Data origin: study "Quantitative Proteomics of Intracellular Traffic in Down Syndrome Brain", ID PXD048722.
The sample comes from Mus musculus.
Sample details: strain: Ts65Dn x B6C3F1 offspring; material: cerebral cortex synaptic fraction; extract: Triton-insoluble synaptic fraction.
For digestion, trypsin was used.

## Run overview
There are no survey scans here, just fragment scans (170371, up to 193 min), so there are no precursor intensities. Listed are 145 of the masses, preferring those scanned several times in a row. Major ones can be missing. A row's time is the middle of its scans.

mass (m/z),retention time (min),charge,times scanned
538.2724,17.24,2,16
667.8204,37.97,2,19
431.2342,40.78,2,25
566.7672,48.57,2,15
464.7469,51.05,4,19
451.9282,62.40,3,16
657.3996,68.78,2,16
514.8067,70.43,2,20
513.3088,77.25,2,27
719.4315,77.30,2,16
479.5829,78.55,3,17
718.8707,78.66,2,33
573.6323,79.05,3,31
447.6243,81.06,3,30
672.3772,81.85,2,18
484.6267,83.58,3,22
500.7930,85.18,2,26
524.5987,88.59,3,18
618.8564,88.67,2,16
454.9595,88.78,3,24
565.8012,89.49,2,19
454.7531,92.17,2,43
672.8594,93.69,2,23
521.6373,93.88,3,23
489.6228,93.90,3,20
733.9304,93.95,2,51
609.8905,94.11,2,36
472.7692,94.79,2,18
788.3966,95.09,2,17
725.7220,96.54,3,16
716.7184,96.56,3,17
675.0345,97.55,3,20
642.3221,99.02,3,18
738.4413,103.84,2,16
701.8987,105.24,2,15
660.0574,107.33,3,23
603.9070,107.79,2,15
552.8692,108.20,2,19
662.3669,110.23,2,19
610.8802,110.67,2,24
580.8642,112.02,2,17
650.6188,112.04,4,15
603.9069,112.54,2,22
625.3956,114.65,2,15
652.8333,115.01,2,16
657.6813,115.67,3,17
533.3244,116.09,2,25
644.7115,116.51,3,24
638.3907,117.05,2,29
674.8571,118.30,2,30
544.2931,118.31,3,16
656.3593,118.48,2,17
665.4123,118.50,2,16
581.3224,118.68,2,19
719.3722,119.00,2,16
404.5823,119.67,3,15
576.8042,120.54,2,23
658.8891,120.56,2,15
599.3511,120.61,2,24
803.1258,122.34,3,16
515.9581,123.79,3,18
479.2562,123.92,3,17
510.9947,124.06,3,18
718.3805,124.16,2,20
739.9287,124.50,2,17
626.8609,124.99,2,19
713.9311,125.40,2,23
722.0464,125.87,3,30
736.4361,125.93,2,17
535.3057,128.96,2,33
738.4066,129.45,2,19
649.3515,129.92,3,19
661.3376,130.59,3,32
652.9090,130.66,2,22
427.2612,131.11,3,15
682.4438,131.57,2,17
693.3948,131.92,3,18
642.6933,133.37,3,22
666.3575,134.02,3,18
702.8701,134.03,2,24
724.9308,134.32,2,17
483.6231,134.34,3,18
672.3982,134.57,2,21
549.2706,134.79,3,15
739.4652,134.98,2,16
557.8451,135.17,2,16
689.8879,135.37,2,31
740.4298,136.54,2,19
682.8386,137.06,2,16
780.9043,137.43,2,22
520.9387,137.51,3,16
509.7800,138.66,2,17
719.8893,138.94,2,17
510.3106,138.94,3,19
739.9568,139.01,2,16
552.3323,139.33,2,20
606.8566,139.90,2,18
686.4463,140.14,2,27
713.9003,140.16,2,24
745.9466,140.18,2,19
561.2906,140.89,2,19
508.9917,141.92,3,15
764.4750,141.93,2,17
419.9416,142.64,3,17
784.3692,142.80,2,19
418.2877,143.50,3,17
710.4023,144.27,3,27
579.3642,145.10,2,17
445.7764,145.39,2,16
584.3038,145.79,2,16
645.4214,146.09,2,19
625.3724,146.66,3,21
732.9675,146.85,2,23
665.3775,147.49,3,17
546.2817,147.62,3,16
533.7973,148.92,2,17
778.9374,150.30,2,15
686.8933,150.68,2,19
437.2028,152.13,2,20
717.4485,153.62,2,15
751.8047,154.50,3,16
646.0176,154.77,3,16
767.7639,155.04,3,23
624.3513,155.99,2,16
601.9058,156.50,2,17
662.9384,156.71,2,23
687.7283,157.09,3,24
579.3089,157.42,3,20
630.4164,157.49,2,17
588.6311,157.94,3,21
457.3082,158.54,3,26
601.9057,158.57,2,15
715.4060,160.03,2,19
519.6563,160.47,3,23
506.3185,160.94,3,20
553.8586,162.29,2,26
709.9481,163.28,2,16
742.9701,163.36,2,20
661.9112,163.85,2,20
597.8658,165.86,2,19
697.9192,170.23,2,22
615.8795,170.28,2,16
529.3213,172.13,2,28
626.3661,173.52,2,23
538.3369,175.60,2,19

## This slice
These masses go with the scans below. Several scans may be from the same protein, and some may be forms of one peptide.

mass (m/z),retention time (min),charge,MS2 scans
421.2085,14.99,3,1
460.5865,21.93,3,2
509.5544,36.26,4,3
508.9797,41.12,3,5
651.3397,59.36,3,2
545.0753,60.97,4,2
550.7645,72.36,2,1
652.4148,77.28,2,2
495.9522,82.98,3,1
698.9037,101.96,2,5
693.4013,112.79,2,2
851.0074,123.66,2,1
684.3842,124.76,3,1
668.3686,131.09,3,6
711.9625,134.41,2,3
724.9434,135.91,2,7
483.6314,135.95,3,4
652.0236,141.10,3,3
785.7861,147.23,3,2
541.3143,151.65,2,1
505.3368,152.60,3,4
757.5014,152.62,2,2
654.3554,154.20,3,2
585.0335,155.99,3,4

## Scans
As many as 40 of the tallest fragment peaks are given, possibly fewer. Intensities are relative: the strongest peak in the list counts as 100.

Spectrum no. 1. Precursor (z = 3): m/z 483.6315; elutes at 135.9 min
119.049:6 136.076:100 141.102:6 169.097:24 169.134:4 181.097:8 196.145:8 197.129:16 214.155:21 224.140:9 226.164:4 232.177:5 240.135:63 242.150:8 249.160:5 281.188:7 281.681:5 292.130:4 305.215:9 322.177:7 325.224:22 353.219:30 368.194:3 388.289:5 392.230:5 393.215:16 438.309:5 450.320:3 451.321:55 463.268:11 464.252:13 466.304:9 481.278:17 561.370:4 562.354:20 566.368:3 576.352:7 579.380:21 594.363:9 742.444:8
Fragment matches:
y1	451.321
y1++	226.164
y2	579.380
y3	742.444
b2	242.150
b5	481.278
b6	594.363
y2-H2O	561.370
y2-NH3	562.354
y2-NH3++	281.681
b2-H2O	224.140
b3-NH3	322.177
b4-H2O	392.230
b4-NH3	393.215
b5-H2O	463.268
b5-NH3	464.252
b6-H2O	576.352
a2	214.155
a6	566.368
internal PA-CO	141.102
internal PA	169.097
internal PAA	240.135
internal YQ	292.130
internal LPAA	353.219
internal PAAIL	466.304
immonium Y	136.076
whole tag	305.215
Proposed sequence: QLPAAILYQK[TMTpro]
Estimated confidence: 99%
Source protein: Protein piccolo (Pclo, Q9QYX7)

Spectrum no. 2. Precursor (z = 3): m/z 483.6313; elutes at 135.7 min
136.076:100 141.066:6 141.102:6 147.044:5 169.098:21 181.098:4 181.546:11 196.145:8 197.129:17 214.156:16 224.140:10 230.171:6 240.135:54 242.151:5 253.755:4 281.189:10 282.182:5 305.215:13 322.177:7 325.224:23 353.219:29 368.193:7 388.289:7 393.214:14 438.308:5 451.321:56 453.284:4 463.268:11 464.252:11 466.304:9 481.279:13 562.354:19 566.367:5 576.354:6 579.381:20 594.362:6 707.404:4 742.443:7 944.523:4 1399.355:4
Same precursor as scan 1 and at about the same time. The peaks in common include that scan's b2, b5, b6, y1, y2 and y3.
Fragment matches:
y1	451.321
y2	579.381
y3	742.443
b2	242.151
b5	481.279
b6	594.362
y2-NH3	562.354
b2-H2O	224.140
b3-NH3	322.177
b4-NH3	393.214
b5-H2O	463.268
b5-NH3	464.252
b6-H2O	576.354
a2	214.156
a5	453.284
a6	566.367
internal PA-CO	141.102
internal PA	169.098
internal PAA	240.135
internal LPA	282.182
internal LPAA	353.219
internal PAAIL	466.304
immonium Y	136.076
whole tag	305.215
Proposed sequence: QLPAAILYQK[TMTpro]
Estimated confidence: 99%
Source protein: Protein piccolo (Pclo, Q9QYX7)

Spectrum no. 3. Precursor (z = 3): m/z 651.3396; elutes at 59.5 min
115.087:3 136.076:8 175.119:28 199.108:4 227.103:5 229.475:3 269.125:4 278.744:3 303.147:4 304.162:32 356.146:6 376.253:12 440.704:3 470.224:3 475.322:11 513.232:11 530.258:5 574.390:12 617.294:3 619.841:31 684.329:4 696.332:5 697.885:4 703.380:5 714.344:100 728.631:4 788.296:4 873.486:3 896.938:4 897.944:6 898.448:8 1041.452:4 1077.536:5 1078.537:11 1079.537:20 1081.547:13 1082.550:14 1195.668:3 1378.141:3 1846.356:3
Fragment matches:
y1	175.119
y2	304.162
y4	530.258
y5	617.294
y6	714.344
b1	376.253
b2	475.322
b3	574.390
b8++	619.841
y4-NH3	513.232
y6-H2O	696.332
y9-H2O	1041.452
internal PE-CO	199.108
internal PE	227.103
internal PEE	356.146
immonium Y	136.076
Proposed sequence: [TMTpro]-AVVYRETDPSPEER
Estimated confidence: 99%
Source protein: Band 4.1-like protein 1 (Epb41l1, Q9Z2H5)

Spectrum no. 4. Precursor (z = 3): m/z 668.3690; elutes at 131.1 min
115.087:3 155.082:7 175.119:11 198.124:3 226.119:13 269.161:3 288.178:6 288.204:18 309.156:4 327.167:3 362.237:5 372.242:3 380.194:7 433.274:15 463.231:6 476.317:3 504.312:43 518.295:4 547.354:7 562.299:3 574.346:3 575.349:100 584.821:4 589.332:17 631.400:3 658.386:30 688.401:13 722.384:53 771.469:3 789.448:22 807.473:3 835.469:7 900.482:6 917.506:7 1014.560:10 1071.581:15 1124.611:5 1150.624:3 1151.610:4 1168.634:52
Fragment matches:
y1	175.119
y2	288.204
y4	518.295
y5	589.332
y6	688.401
y7	789.448
y8	917.506
y9	1014.560
y10	1071.581
y11	1168.634
y11++	584.821
b1	362.237
b2	433.274
b3	504.312
b4	575.349
b5	722.384
b6	835.469
y8-NH3	900.482
y11-H2O	1150.624
y11-NH3	1151.610
b5-CH4SO	658.386
b6-CH4SO	771.469
a3	476.317
a4	547.354
a6	807.473
internal PG	155.082
internal PQ-CO	198.124
internal PQ	226.119
internal PQT-H2O	309.156
internal PQT	327.167
internal PGPQ	380.194
Proposed sequence: [TMTpro]-GAAAM[Oxidation]IPGPQTVATEIR
Estimated confidence: 99%
Source protein: Band 4.1-like protein 1 (Epb41l1, Q9Z2H5)

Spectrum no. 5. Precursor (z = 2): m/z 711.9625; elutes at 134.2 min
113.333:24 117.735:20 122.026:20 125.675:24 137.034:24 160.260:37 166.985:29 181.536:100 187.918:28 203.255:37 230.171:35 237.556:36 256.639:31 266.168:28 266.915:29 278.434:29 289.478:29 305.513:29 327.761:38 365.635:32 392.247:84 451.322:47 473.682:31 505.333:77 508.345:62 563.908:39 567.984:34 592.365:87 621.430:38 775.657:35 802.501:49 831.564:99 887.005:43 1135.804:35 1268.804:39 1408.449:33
Fragment matches:
y1	451.322
y2	508.345
y3	621.430
y5	831.564
b1	392.247
b2	505.333
b3	592.365
b5	802.501
Proposed sequence: [TMTpro]-SLSPIIGK[TMTpro]
Estimated confidence: 99%
Source protein: Band 4.1-like protein 1 (Epb41l1, Q9Z2H5)

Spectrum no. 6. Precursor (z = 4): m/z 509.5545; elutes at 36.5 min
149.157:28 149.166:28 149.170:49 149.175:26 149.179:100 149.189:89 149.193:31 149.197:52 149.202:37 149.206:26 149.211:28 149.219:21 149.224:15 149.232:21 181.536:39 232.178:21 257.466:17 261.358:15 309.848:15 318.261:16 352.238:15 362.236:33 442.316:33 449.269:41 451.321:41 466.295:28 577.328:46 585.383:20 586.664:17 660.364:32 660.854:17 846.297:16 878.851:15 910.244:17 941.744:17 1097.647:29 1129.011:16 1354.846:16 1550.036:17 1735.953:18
Fragment matches:
y1	451.321
y2++	442.316
y5++	585.383
b1	362.236
b2	449.269
b3	577.328
b4-H2O	660.364
Proposed sequence: [TMTpro]-GSQTTSGTQK[TMTpro]K[TMTpro]
Estimated confidence: 99%
Source protein: Protein piccolo (Pclo, Q9QYX7)

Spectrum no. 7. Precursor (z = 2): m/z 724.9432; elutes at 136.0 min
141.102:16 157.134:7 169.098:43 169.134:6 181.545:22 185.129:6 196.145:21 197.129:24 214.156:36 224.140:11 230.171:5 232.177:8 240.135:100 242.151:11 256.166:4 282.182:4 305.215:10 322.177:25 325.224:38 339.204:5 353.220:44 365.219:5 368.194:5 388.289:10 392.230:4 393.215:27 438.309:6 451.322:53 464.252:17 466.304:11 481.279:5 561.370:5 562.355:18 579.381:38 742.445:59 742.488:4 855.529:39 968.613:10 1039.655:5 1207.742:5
Same neutral mass as scan 2, in a different charge state and at about the same time. The peaks in common include scan 2's b2, b5, y1, y2 and y3.
Fragment matches:
y1	451.322
y2	579.381
y3	742.445
y4	855.529
y5	968.613
y6	1039.655
y8	1207.742
b2	242.151
b3	339.204
b5	481.279
y2-H2O	561.370
y2-NH3	562.355
b2-H2O	224.140
b3-NH3	322.177
b4-H2O	392.230
b4-NH3	393.215
b5-NH3	464.252
a2	214.156
internal PA-CO	141.102
internal AI-CO	157.134
internal PA	169.098
internal AI	185.129
internal PAA	240.135
internal AAI	256.166
internal LPA	282.182
internal LPAA	353.220
internal PAAIL	466.304
whole tag	305.215
Proposed sequence: QLPAAILYQK[TMTpro]
Estimated confidence: 99%
Source protein: Protein piccolo (Pclo, Q9QYX7)

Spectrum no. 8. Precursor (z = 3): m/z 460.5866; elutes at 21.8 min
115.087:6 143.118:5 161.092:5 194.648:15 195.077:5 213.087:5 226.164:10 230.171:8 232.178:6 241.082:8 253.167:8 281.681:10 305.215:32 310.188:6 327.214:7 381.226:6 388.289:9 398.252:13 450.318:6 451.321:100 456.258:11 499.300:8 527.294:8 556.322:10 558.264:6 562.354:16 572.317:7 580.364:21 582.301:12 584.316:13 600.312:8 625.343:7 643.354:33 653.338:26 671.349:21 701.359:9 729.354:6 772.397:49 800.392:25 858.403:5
Fragment matches:
y1	451.321
y1++	226.164
y2	580.364
b4	398.252
b5	527.294
b6	584.316
b7	671.349
b8	800.392
y2-H2O	562.354
y2-H2O++	281.681
b4-NH3	381.226
b7-H2O	653.338
a5	499.300
a6	556.322
a7	643.354
a8	772.397
internal GLR	327.214
internal GLRE	456.258
whole tag	305.215
Proposed sequence: AGLREGSEEK[TMTpro]
Estimated confidence: 99%
Source protein: Band 4.1-like protein 1 (Epb41l1, Q9Z2H5)

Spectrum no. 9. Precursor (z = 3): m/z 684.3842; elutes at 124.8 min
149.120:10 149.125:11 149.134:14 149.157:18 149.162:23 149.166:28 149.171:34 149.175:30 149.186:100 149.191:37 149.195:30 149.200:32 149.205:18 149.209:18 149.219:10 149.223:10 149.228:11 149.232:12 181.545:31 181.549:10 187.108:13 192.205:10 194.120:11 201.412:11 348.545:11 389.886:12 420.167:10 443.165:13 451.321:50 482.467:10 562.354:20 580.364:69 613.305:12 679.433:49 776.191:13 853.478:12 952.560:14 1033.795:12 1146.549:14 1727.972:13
Fragment matches:
y1	451.321
y2	580.364
y3	679.433
b2	187.108
b8	853.478
y2-H2O	562.354
Proposed sequence: VSLQQSPLVM[Oxidation]SSVVEK[TMTpro]
Estimated confidence: 90%
Source protein: Protein piccolo (Pclo, Q9QYX7)

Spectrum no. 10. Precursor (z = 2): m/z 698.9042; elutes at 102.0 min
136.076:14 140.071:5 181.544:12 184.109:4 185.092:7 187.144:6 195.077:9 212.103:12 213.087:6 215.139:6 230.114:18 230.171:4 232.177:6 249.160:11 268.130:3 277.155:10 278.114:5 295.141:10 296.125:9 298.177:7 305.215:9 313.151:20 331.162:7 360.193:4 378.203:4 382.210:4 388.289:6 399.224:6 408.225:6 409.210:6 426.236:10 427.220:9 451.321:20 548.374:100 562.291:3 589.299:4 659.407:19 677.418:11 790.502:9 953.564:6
Fragment matches:
y1	451.321
y2	548.374
y3	677.418
y4	790.502
y5	953.564
b2	230.114
b3	331.162
y3-H2O	659.407
b2-H2O	212.103
b2-NH3	213.087
b3-H2O	313.151
b4-H2O	426.236
b4-NH3	427.220
b5-H2O	589.299
internal TL-CO	187.144
internal TL	215.139
internal LY-CO	249.160
internal LY	277.155
internal TLY-H2O	360.193
internal TLY	378.203
immonium Y	136.076
whole tag	305.215
Proposed sequence: QTTLYLEPK[TMTpro]
Estimated confidence: 99%
Source protein: Protein piccolo (Pclo, Q9QYX7)

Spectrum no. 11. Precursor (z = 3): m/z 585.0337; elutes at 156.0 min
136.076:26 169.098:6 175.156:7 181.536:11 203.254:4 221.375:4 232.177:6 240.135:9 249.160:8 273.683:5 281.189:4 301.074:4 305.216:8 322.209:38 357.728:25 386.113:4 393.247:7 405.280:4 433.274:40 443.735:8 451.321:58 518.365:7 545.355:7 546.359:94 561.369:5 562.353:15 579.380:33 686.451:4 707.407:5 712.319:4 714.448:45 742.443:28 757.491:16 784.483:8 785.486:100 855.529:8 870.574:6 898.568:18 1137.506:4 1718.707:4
Against scan 1, the neutral mass is about 304.21 Da heavier. Recurring here: scan 1's y1, y2 and y3. Shifted by that mass: that scan's b2 to 546.359, b5 to 785.486, b6 to 898.568.
Fragment matches:
y1	451.321
y2	579.380
y3	742.443
y4	855.529
b1	433.274
b2	546.359
b4	714.448
b5	785.486
b6	898.568
y2-H2O	561.369
y2-NH3	562.353
a1	405.280
a2	518.365
a4	686.451
a5	757.491
a6	870.574
internal PA	169.098
internal PAA	240.135
immonium Y	136.076
whole tag	305.216
Proposed sequence: [TMTpro]-QLPAAILYQK[TMTpro]
Estimated confidence: 99%
Source protein: Protein piccolo (Pclo, Q9QYX7)

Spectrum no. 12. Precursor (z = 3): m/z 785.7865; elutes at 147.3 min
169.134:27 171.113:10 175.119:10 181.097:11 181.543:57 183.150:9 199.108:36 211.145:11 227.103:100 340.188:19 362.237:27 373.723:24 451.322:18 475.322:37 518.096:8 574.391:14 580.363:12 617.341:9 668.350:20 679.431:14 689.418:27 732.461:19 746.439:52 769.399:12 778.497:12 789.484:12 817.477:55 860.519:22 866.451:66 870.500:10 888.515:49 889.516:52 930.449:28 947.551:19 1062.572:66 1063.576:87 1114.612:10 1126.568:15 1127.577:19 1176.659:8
Relative to scan 9, this peptide measures about 304.21 Da heavier. Shared peaks include scan 9's y1, y2 and y3.
Fragment matches:
y1	451.322
y2	580.363
y3	679.431
y4	778.497
b4	732.461
b5	860.519
b6	947.551
Proposed sequence: [TMTpro]-VSLQQSPLVM[Oxidation]SSVVEK[TMTpro]
Estimated confidence: 90%
Source protein: Protein piccolo (Pclo, Q9QYX7)

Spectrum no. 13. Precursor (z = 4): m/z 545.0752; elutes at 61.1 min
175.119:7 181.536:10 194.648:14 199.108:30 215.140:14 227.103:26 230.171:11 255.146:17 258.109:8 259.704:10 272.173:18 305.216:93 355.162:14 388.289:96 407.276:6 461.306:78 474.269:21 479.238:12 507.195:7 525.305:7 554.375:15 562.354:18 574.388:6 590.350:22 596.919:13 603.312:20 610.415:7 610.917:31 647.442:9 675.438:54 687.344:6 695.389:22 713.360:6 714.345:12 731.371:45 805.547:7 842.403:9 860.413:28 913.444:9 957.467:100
Fragment matches:
y1	175.119
y2	272.173
y4	474.269
y5	603.312
y6	731.371
y7	860.413
y8	957.467
y8++	479.238
y9++	695.389
b3	675.438
b5++	610.917
y2-NH3	255.146
y6-H2O	713.360
y6-NH3	714.345
y7-H2O	842.403
a3	647.442
internal TP	199.108
internal PE	227.103
internal EQ	258.109
internal PEQ	355.162
internal K[TMTpro]E	562.354
whole tag	305.216
Proposed sequence: IK[TMTpro]ELK[TMTpro]PEQETTPR
Estimated confidence: 99%
Source protein: Band 4.1-like protein 1 (Epb41l1, Q9Z2H5)

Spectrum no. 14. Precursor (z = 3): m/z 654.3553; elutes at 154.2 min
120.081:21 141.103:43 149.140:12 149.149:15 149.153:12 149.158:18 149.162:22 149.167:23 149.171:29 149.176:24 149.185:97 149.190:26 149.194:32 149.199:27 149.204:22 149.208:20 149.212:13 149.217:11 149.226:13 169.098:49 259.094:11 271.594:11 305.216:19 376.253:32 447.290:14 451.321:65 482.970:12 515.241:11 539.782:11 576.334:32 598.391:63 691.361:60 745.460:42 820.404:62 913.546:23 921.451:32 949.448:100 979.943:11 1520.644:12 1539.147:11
Fragment matches:
y1	451.321
y2	598.391
y3	745.460
y5	913.546
b1	376.253
b2	447.290
b3	576.334
b4	691.361
b5	820.404
b6	949.448
a6	921.451
internal PA-CO	141.103
internal PA	169.098
internal EE	259.094
immonium F	120.081
whole tag	305.216
Proposed sequence: [TMTpro]-AAEDEEVPAFFK[TMTpro]
Estimated confidence: 99%
Source protein: Dihydropyrimidinase-related protein 2 (Dpysl2, A0AAQ4VMY7)

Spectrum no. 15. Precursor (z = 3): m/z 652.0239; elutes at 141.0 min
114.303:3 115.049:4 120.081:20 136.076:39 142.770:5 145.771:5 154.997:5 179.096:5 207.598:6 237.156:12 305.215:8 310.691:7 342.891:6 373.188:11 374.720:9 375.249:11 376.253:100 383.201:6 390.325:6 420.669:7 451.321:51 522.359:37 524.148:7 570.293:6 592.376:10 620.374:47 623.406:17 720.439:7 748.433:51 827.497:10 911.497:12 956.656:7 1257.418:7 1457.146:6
Fragment matches:
y1	451.321
y2	522.359
y3	623.406
y5	827.497
b1	376.253
b3	620.374
b4	748.433
b5	911.497
a3	592.376
a4	720.439
internal PFQ	373.188
immonium F	120.081
immonium Y	136.076
whole tag	305.215
Proposed sequence: [TMTpro]-APFQYSEGFTAK[TMTpro]
Estimated confidence: 99%
Source protein: Protein piccolo (Pclo, Q9QYX7)

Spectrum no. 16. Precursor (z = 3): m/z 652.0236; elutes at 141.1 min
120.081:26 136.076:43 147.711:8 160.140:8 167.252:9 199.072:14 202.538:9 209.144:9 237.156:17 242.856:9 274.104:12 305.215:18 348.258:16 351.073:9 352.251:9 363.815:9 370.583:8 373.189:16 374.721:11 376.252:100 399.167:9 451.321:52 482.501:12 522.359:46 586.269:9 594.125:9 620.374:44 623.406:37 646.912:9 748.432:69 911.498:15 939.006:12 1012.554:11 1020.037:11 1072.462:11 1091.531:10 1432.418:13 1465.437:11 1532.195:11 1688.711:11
Same precursor as scan 15 and at about the same time. Recurring here: scan 15's b1, b3, b4, b5, y1, y2 and y3.
Fragment matches:
y1	451.321
y2	522.359
y3	623.406
b1	376.252
b3	620.374
b4	748.432
b5	911.498
a1	348.258
internal SEG	274.104
internal PFQ	373.189
immonium F	120.081
immonium Y	136.076
whole tag	305.215
Proposed sequence: [TMTpro]-APFQYSEGFTAK[TMTpro]
Estimated confidence: 99%
Source protein: Protein piccolo (Pclo, Q9QYX7)

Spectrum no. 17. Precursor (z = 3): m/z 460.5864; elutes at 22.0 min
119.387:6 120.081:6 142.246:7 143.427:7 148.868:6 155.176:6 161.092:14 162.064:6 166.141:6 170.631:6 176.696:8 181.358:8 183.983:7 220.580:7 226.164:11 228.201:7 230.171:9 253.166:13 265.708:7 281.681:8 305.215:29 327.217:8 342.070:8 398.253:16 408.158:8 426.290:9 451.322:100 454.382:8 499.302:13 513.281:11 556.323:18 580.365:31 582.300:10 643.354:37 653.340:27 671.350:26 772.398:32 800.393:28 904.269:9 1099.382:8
Same precursor as scan 8 and at about the same time. Shared peaks include scan 8's b4, b7, b8, y1, y1++ and y2.
Fragment matches:
y1	451.322
y1++	226.164
y2	580.365
b4	398.253
b7	671.350
b8	800.393
y2-H2O++	281.681
b7-H2O	653.340
a7	643.354
a8	772.398
internal GLR	327.217
whole tag	305.215
Proposed sequence: AGLREGSEEK[TMTpro]
Estimated confidence: 70%
Source protein: Band 4.1-like protein 1 (Epb41l1, Q9Z2H5), if the peptide is right

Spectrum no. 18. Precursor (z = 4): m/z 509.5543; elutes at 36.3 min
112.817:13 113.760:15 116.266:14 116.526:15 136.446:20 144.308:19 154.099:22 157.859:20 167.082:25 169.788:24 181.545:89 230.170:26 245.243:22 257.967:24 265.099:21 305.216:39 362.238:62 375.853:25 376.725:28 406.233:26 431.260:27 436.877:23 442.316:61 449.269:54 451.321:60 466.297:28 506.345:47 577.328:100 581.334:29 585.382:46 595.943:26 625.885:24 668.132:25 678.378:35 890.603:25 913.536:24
Same precursor as scan 6 and at about the same time. Recurring here: that scan's b1, b2, b3, y1, y2++ and y5++.
Fragment matches:
y1	451.321
y2++	442.316
y3++	506.345
y5++	585.382
b1	362.238
b2	449.269
b3	577.328
b4	678.378
b2-H2O	431.260
whole tag	305.216
Proposed sequence: [TMTpro]-GSQTTSGTQK[TMTpro]K[TMTpro]
Estimated confidence: 99%
Source protein: Protein piccolo (Pclo, Q9QYX7)

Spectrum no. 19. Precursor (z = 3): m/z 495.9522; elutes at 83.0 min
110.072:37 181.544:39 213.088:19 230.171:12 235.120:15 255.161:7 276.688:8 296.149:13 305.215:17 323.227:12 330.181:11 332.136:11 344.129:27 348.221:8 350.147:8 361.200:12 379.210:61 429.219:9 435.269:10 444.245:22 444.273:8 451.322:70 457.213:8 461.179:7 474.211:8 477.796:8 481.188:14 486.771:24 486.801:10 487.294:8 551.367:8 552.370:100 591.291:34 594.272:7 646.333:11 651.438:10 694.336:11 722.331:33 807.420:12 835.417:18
Fragment matches:
y1	451.322
y2	552.370
y2++	276.688
y3	651.438
b3	379.210
b5	591.291
b5++	296.149
b6	722.331
b7	835.417
b3-H2O	361.200
a6	694.336
a7	807.420
internal PD	213.088
internal HP	235.120
internal PDM	344.129
internal HPD	350.147
internal PDML	457.213
internal HPDM	481.188
immonium H	110.072
whole tag	305.215
Proposed sequence: LQHPDMLVTK[TMTpro]
Estimated confidence: 99%
Source protein: Band 4.1-like protein 1 (Epb41l1, Q9Z2H5)

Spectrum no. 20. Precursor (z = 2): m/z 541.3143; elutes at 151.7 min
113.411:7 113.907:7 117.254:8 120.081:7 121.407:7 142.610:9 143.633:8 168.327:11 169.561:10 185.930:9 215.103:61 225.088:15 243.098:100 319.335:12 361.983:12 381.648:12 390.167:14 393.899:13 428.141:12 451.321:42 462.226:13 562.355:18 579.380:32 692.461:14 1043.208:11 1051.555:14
Fragment matches: none made
Proposed sequence: none found

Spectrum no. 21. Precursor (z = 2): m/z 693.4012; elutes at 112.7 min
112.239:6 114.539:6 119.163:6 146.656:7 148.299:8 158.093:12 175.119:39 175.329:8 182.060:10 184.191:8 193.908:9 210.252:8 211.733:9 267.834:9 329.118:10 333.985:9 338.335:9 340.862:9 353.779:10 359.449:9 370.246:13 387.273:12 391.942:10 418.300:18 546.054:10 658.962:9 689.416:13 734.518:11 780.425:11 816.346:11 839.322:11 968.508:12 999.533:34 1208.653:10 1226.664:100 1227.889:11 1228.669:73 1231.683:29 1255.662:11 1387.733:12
Fragment matches:
y1	175.119
y3	387.273
y6	780.425
y8	968.508
b1	418.300
b6	999.533
y1-NH3	158.093
y3-NH3	370.246
b4-H2O	689.416
Proposed sequence: [TMTpro]-ITSTYEVIR
Estimated confidence: 99%
Source protein: Protein piccolo (Pclo, Q9QYX7)

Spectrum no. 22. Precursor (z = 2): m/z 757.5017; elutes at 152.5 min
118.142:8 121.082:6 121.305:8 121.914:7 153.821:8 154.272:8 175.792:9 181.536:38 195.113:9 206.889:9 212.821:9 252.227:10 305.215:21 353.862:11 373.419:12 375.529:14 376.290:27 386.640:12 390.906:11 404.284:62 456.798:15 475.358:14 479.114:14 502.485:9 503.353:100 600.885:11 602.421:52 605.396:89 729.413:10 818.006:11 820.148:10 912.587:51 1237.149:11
Fragment matches:
y3	605.396
y6	912.587
y6++	456.798
b1	404.284
b2	503.353
b3	602.421
a1	376.290
a2	475.358
internal PP	195.113
whole tag	305.215
Proposed sequence: [TMTpro]-VVVPPLPGK[TMTpro]
Estimated confidence: 98%
Source protein: Sorting nexin-3 (Snx3, O70492)

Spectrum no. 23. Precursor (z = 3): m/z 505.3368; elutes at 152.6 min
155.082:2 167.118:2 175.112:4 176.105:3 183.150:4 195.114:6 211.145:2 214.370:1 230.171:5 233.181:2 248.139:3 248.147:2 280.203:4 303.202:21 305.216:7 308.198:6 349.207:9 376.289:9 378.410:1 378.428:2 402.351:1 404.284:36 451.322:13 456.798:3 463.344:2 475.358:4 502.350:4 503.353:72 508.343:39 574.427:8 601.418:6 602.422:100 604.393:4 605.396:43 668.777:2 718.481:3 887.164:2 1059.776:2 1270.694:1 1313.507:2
Same neutral mass as scan 22, in a different charge state and at about the same time. The peaks in common include that scan's b1, b2, b3, y3 and y6++.
Fragment matches:
y1	451.322
y2	508.343
y3	605.396
y3++	303.202
y4	718.481
y6++	456.798
b1	404.284
b2	503.353
b3	602.422
a1	376.289
a2	475.358
a3	574.427
internal PG	155.082
internal PP-CO	167.118
internal PL-CO	183.150
internal PP	195.114
internal PL	211.145
internal PPL	308.198
whole tag	305.216
Proposed sequence: [TMTpro]-VVVPPLPGK[TMTpro]
Estimated confidence: 99%
Source protein: Sorting nexin-3 (Snx3, O70492)

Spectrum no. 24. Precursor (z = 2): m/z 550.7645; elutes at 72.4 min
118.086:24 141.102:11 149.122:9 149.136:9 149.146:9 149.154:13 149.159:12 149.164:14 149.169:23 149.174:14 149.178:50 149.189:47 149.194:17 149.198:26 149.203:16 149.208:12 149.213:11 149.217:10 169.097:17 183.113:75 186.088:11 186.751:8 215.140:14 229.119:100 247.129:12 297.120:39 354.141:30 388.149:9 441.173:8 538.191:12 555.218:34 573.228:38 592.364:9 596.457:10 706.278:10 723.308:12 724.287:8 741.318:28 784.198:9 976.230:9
Fragment matches:
y1	118.086
y2	247.129
b2	186.088
b6	573.228
b8	741.318
y2-H2O	229.119
b3-NH3	297.120
b4-NH3	354.141
b5-NH3	441.173
b6-H2O	555.218
b8-H2O	723.308
b8-NH3	724.287
internal PA-CO	141.102
internal PA	169.097
internal QGSD	388.149
Proposed sequence: QGQGSDPAIEV
Estimated confidence: 99%
Source protein: Galactosylgalactosylxylosylprotein 3-beta-glucuronosyltransferase 3 (B3gat3, P58158)

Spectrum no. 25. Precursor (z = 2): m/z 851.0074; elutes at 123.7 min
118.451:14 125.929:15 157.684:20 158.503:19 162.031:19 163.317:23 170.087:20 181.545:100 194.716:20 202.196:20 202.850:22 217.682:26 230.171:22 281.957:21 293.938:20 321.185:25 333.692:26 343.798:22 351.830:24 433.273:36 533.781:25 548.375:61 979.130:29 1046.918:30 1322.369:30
Fragment matches:
y2	548.375
b1	433.273
Proposed sequence: [TMTpro]-QTTLYLEPK[TMTpro]
Estimated confidence: 90%
Source protein: Protein piccolo (Pclo, Q9QYX7)

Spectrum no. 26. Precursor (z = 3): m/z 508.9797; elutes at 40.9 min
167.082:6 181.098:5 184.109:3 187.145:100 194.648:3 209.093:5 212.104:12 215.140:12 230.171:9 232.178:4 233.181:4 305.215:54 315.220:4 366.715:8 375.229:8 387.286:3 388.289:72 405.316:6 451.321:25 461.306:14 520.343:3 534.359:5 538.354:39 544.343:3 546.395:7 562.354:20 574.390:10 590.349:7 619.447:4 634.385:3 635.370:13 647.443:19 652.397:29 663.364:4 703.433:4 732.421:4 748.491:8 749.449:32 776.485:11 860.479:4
Fragment matches:
y1	451.321
y2	538.354
y3	652.397
y4	749.449
y4++	375.229
b2	215.140
b3	647.443
b4	776.485
y2-H2O	520.343
y3-H2O	634.385
y3-NH3	635.370
y4-NH3	732.421
y4-NH3++	366.715
y5-H2O	860.479
y7-H2O++	703.433
b3-H2O++	315.220
a2	187.145
a3	619.447
a4	748.491
internal PN-CO	184.109
internal PN	212.104
internal K[TMTpro]E-CO	534.359
internal K[TMTpro]E-H2O	544.343
internal LK[TMTpro]	546.395
internal K[TMTpro]E	562.354
whole tag	305.215
Proposed sequence: TLK[TMTpro]EPNSK[TMTpro]
Estimated confidence: 99%
Source protein: Band 4.1-like protein 1 (Epb41l1, Q9Z2H5)

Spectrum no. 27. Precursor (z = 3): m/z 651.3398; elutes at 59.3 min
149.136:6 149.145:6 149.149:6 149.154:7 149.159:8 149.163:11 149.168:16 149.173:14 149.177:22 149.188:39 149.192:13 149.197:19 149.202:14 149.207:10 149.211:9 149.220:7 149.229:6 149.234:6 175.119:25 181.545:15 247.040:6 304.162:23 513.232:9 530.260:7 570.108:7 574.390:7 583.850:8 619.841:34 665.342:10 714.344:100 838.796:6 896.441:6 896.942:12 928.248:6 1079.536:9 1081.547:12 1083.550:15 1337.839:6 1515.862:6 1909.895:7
The same precursor as scan 3 and at about the same time. Shared peaks include scan 3's b3, b8++, y1, y2, y4 and y6.
Fragment matches:
y1	175.119
y2	304.162
y4	530.260
y6	714.344
b3	574.390
b8++	619.841
y4-NH3	513.232
Proposed sequence: [TMTpro]-AVVYRETDPSPEER
Estimated confidence: 90%
Source protein: Band 4.1-like protein 1 (Epb41l1, Q9Z2H5)

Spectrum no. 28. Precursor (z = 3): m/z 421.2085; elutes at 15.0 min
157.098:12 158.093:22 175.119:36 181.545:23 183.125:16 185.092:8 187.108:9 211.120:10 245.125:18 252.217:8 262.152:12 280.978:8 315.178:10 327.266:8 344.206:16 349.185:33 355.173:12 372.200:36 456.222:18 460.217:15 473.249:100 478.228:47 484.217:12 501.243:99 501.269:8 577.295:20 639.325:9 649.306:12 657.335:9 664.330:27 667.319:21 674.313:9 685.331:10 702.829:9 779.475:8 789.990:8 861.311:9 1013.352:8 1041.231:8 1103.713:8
Fragment matches:
y1	175.119
y2	262.152
y3	349.185
y4	478.228
y5	577.295
y6	664.330
b3	315.178
b3++	158.093
b4	372.200
b5	501.243
b7	685.331
y2-NH3	245.125
y4-H2O	460.217
b2-NH3	211.120
b4-NH3	355.173
b5-NH3	484.217
b7-H2O	667.319
a4	344.206
a5	473.249
a7	657.335
internal PS-CO	157.098
internal PS	185.092
internal SV	187.108
Proposed sequence: RASGEPSVESSR
Estimated confidence: 99%
Source protein: Dihydropyrimidinase-related protein 2 (Dpysl2, A0AAQ4VMY7)

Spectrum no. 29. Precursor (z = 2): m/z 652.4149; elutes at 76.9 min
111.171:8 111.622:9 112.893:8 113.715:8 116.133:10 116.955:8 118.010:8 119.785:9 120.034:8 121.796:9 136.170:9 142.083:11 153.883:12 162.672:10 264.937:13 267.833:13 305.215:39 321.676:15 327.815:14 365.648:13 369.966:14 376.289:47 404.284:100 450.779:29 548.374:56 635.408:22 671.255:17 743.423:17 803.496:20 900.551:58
Fragment matches:
y2	548.374
y3	635.408
y5	803.496
y6	900.551
y6++	450.779
b1	404.284
a1	376.289
whole tag	305.215
Proposed sequence: [TMTpro]-VPPASPK[TMTpro]
Estimated confidence: 45%
Source protein: Protein piccolo (Pclo, Q9QYX7), if the peptide is right

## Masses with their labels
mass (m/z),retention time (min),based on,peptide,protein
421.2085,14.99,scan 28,RASGEPSVESSR,Dpysl2
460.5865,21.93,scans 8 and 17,AGLREGSEEK[TMTpro],Epb41l1
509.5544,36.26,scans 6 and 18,[TMTpro]-GSQTTSGTQK[TMTpro]K[TMTpro],Pclo
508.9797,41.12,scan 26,TLK[TMTpro]EPNSK[TMTpro],Epb41l1
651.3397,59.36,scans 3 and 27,[TMTpro]-AVVYRETDPSPEER,Epb41l1
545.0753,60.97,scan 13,IK[TMTpro]ELK[TMTpro]PEQETTPR,Epb41l1
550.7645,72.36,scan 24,QGQGSDPAIEV,B3gat3
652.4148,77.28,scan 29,[TMTpro]-VPPASPK[TMTpro] (only a guess),"Pclo, if the peptide is right"
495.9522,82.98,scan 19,LQHPDMLVTK[TMTpro],Epb41l1
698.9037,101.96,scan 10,QTTLYLEPK[TMTpro],Pclo
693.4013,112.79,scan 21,[TMTpro]-ITSTYEVIR,Pclo
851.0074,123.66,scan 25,[TMTpro]-QTTLYLEPK[TMTpro],Pclo
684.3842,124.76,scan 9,VSLQQSPLVM[Oxidation]SSVVEK[TMTpro],Pclo
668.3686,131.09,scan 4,[TMTpro]-GAAAM[Oxidation]IPGPQTVATEIR,Epb41l1
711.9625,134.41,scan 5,[TMTpro]-SLSPIIGK[TMTpro],Epb41l1
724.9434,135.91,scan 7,QLPAAILYQK[TMTpro],Pclo
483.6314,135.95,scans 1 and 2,QLPAAILYQK[TMTpro],Pclo
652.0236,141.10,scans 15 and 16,[TMTpro]-APFQYSEGFTAK[TMTpro],Pclo
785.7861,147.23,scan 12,[TMTpro]-VSLQQSPLVM[Oxidation]SSVVEK[TMTpro],Pclo
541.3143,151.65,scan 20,no label,-
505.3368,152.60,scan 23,[TMTpro]-VVVPPLPGK[TMTpro],Snx3
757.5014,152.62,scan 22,[TMTpro]-VVVPPLPGK[TMTpro],Snx3
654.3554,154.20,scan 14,[TMTpro]-AAEDEEVPAFFK[TMTpro],Dpysl2
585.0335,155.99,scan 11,[TMTpro]-QLPAAILYQK[TMTpro],Pclo

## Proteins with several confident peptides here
- Scans 1, 2, 6, 7, 9, 10, 11, 12, 15, 16, 18, 21 and 25: 6 peptides of Protein piccolo (Pclo, Q9QYX7). These scans cover residues 3625-3647, 3893-3910, 4106-4115 and 4559-4574 of its 5068 residues. Scan 29 may belong here too.
- Scans 3, 4, 5, 8, 13, 19, 26 and 27: 7 peptides of Band 4.1-like protein 1 (Epb41l1, Q9Z2H5). These scans cover residues 479-491, 517-524, 558-567, 763-787 and 849-872 of its 879 residues. Scan 17 may belong here too.
- Scans 14 and 28: 2 peptides of Dihydropyrimidinase-related protein 2 (Dpysl2, A0AAQ4VMY7). These scans cover residues 10-21 and 84-95 of its 673 residues.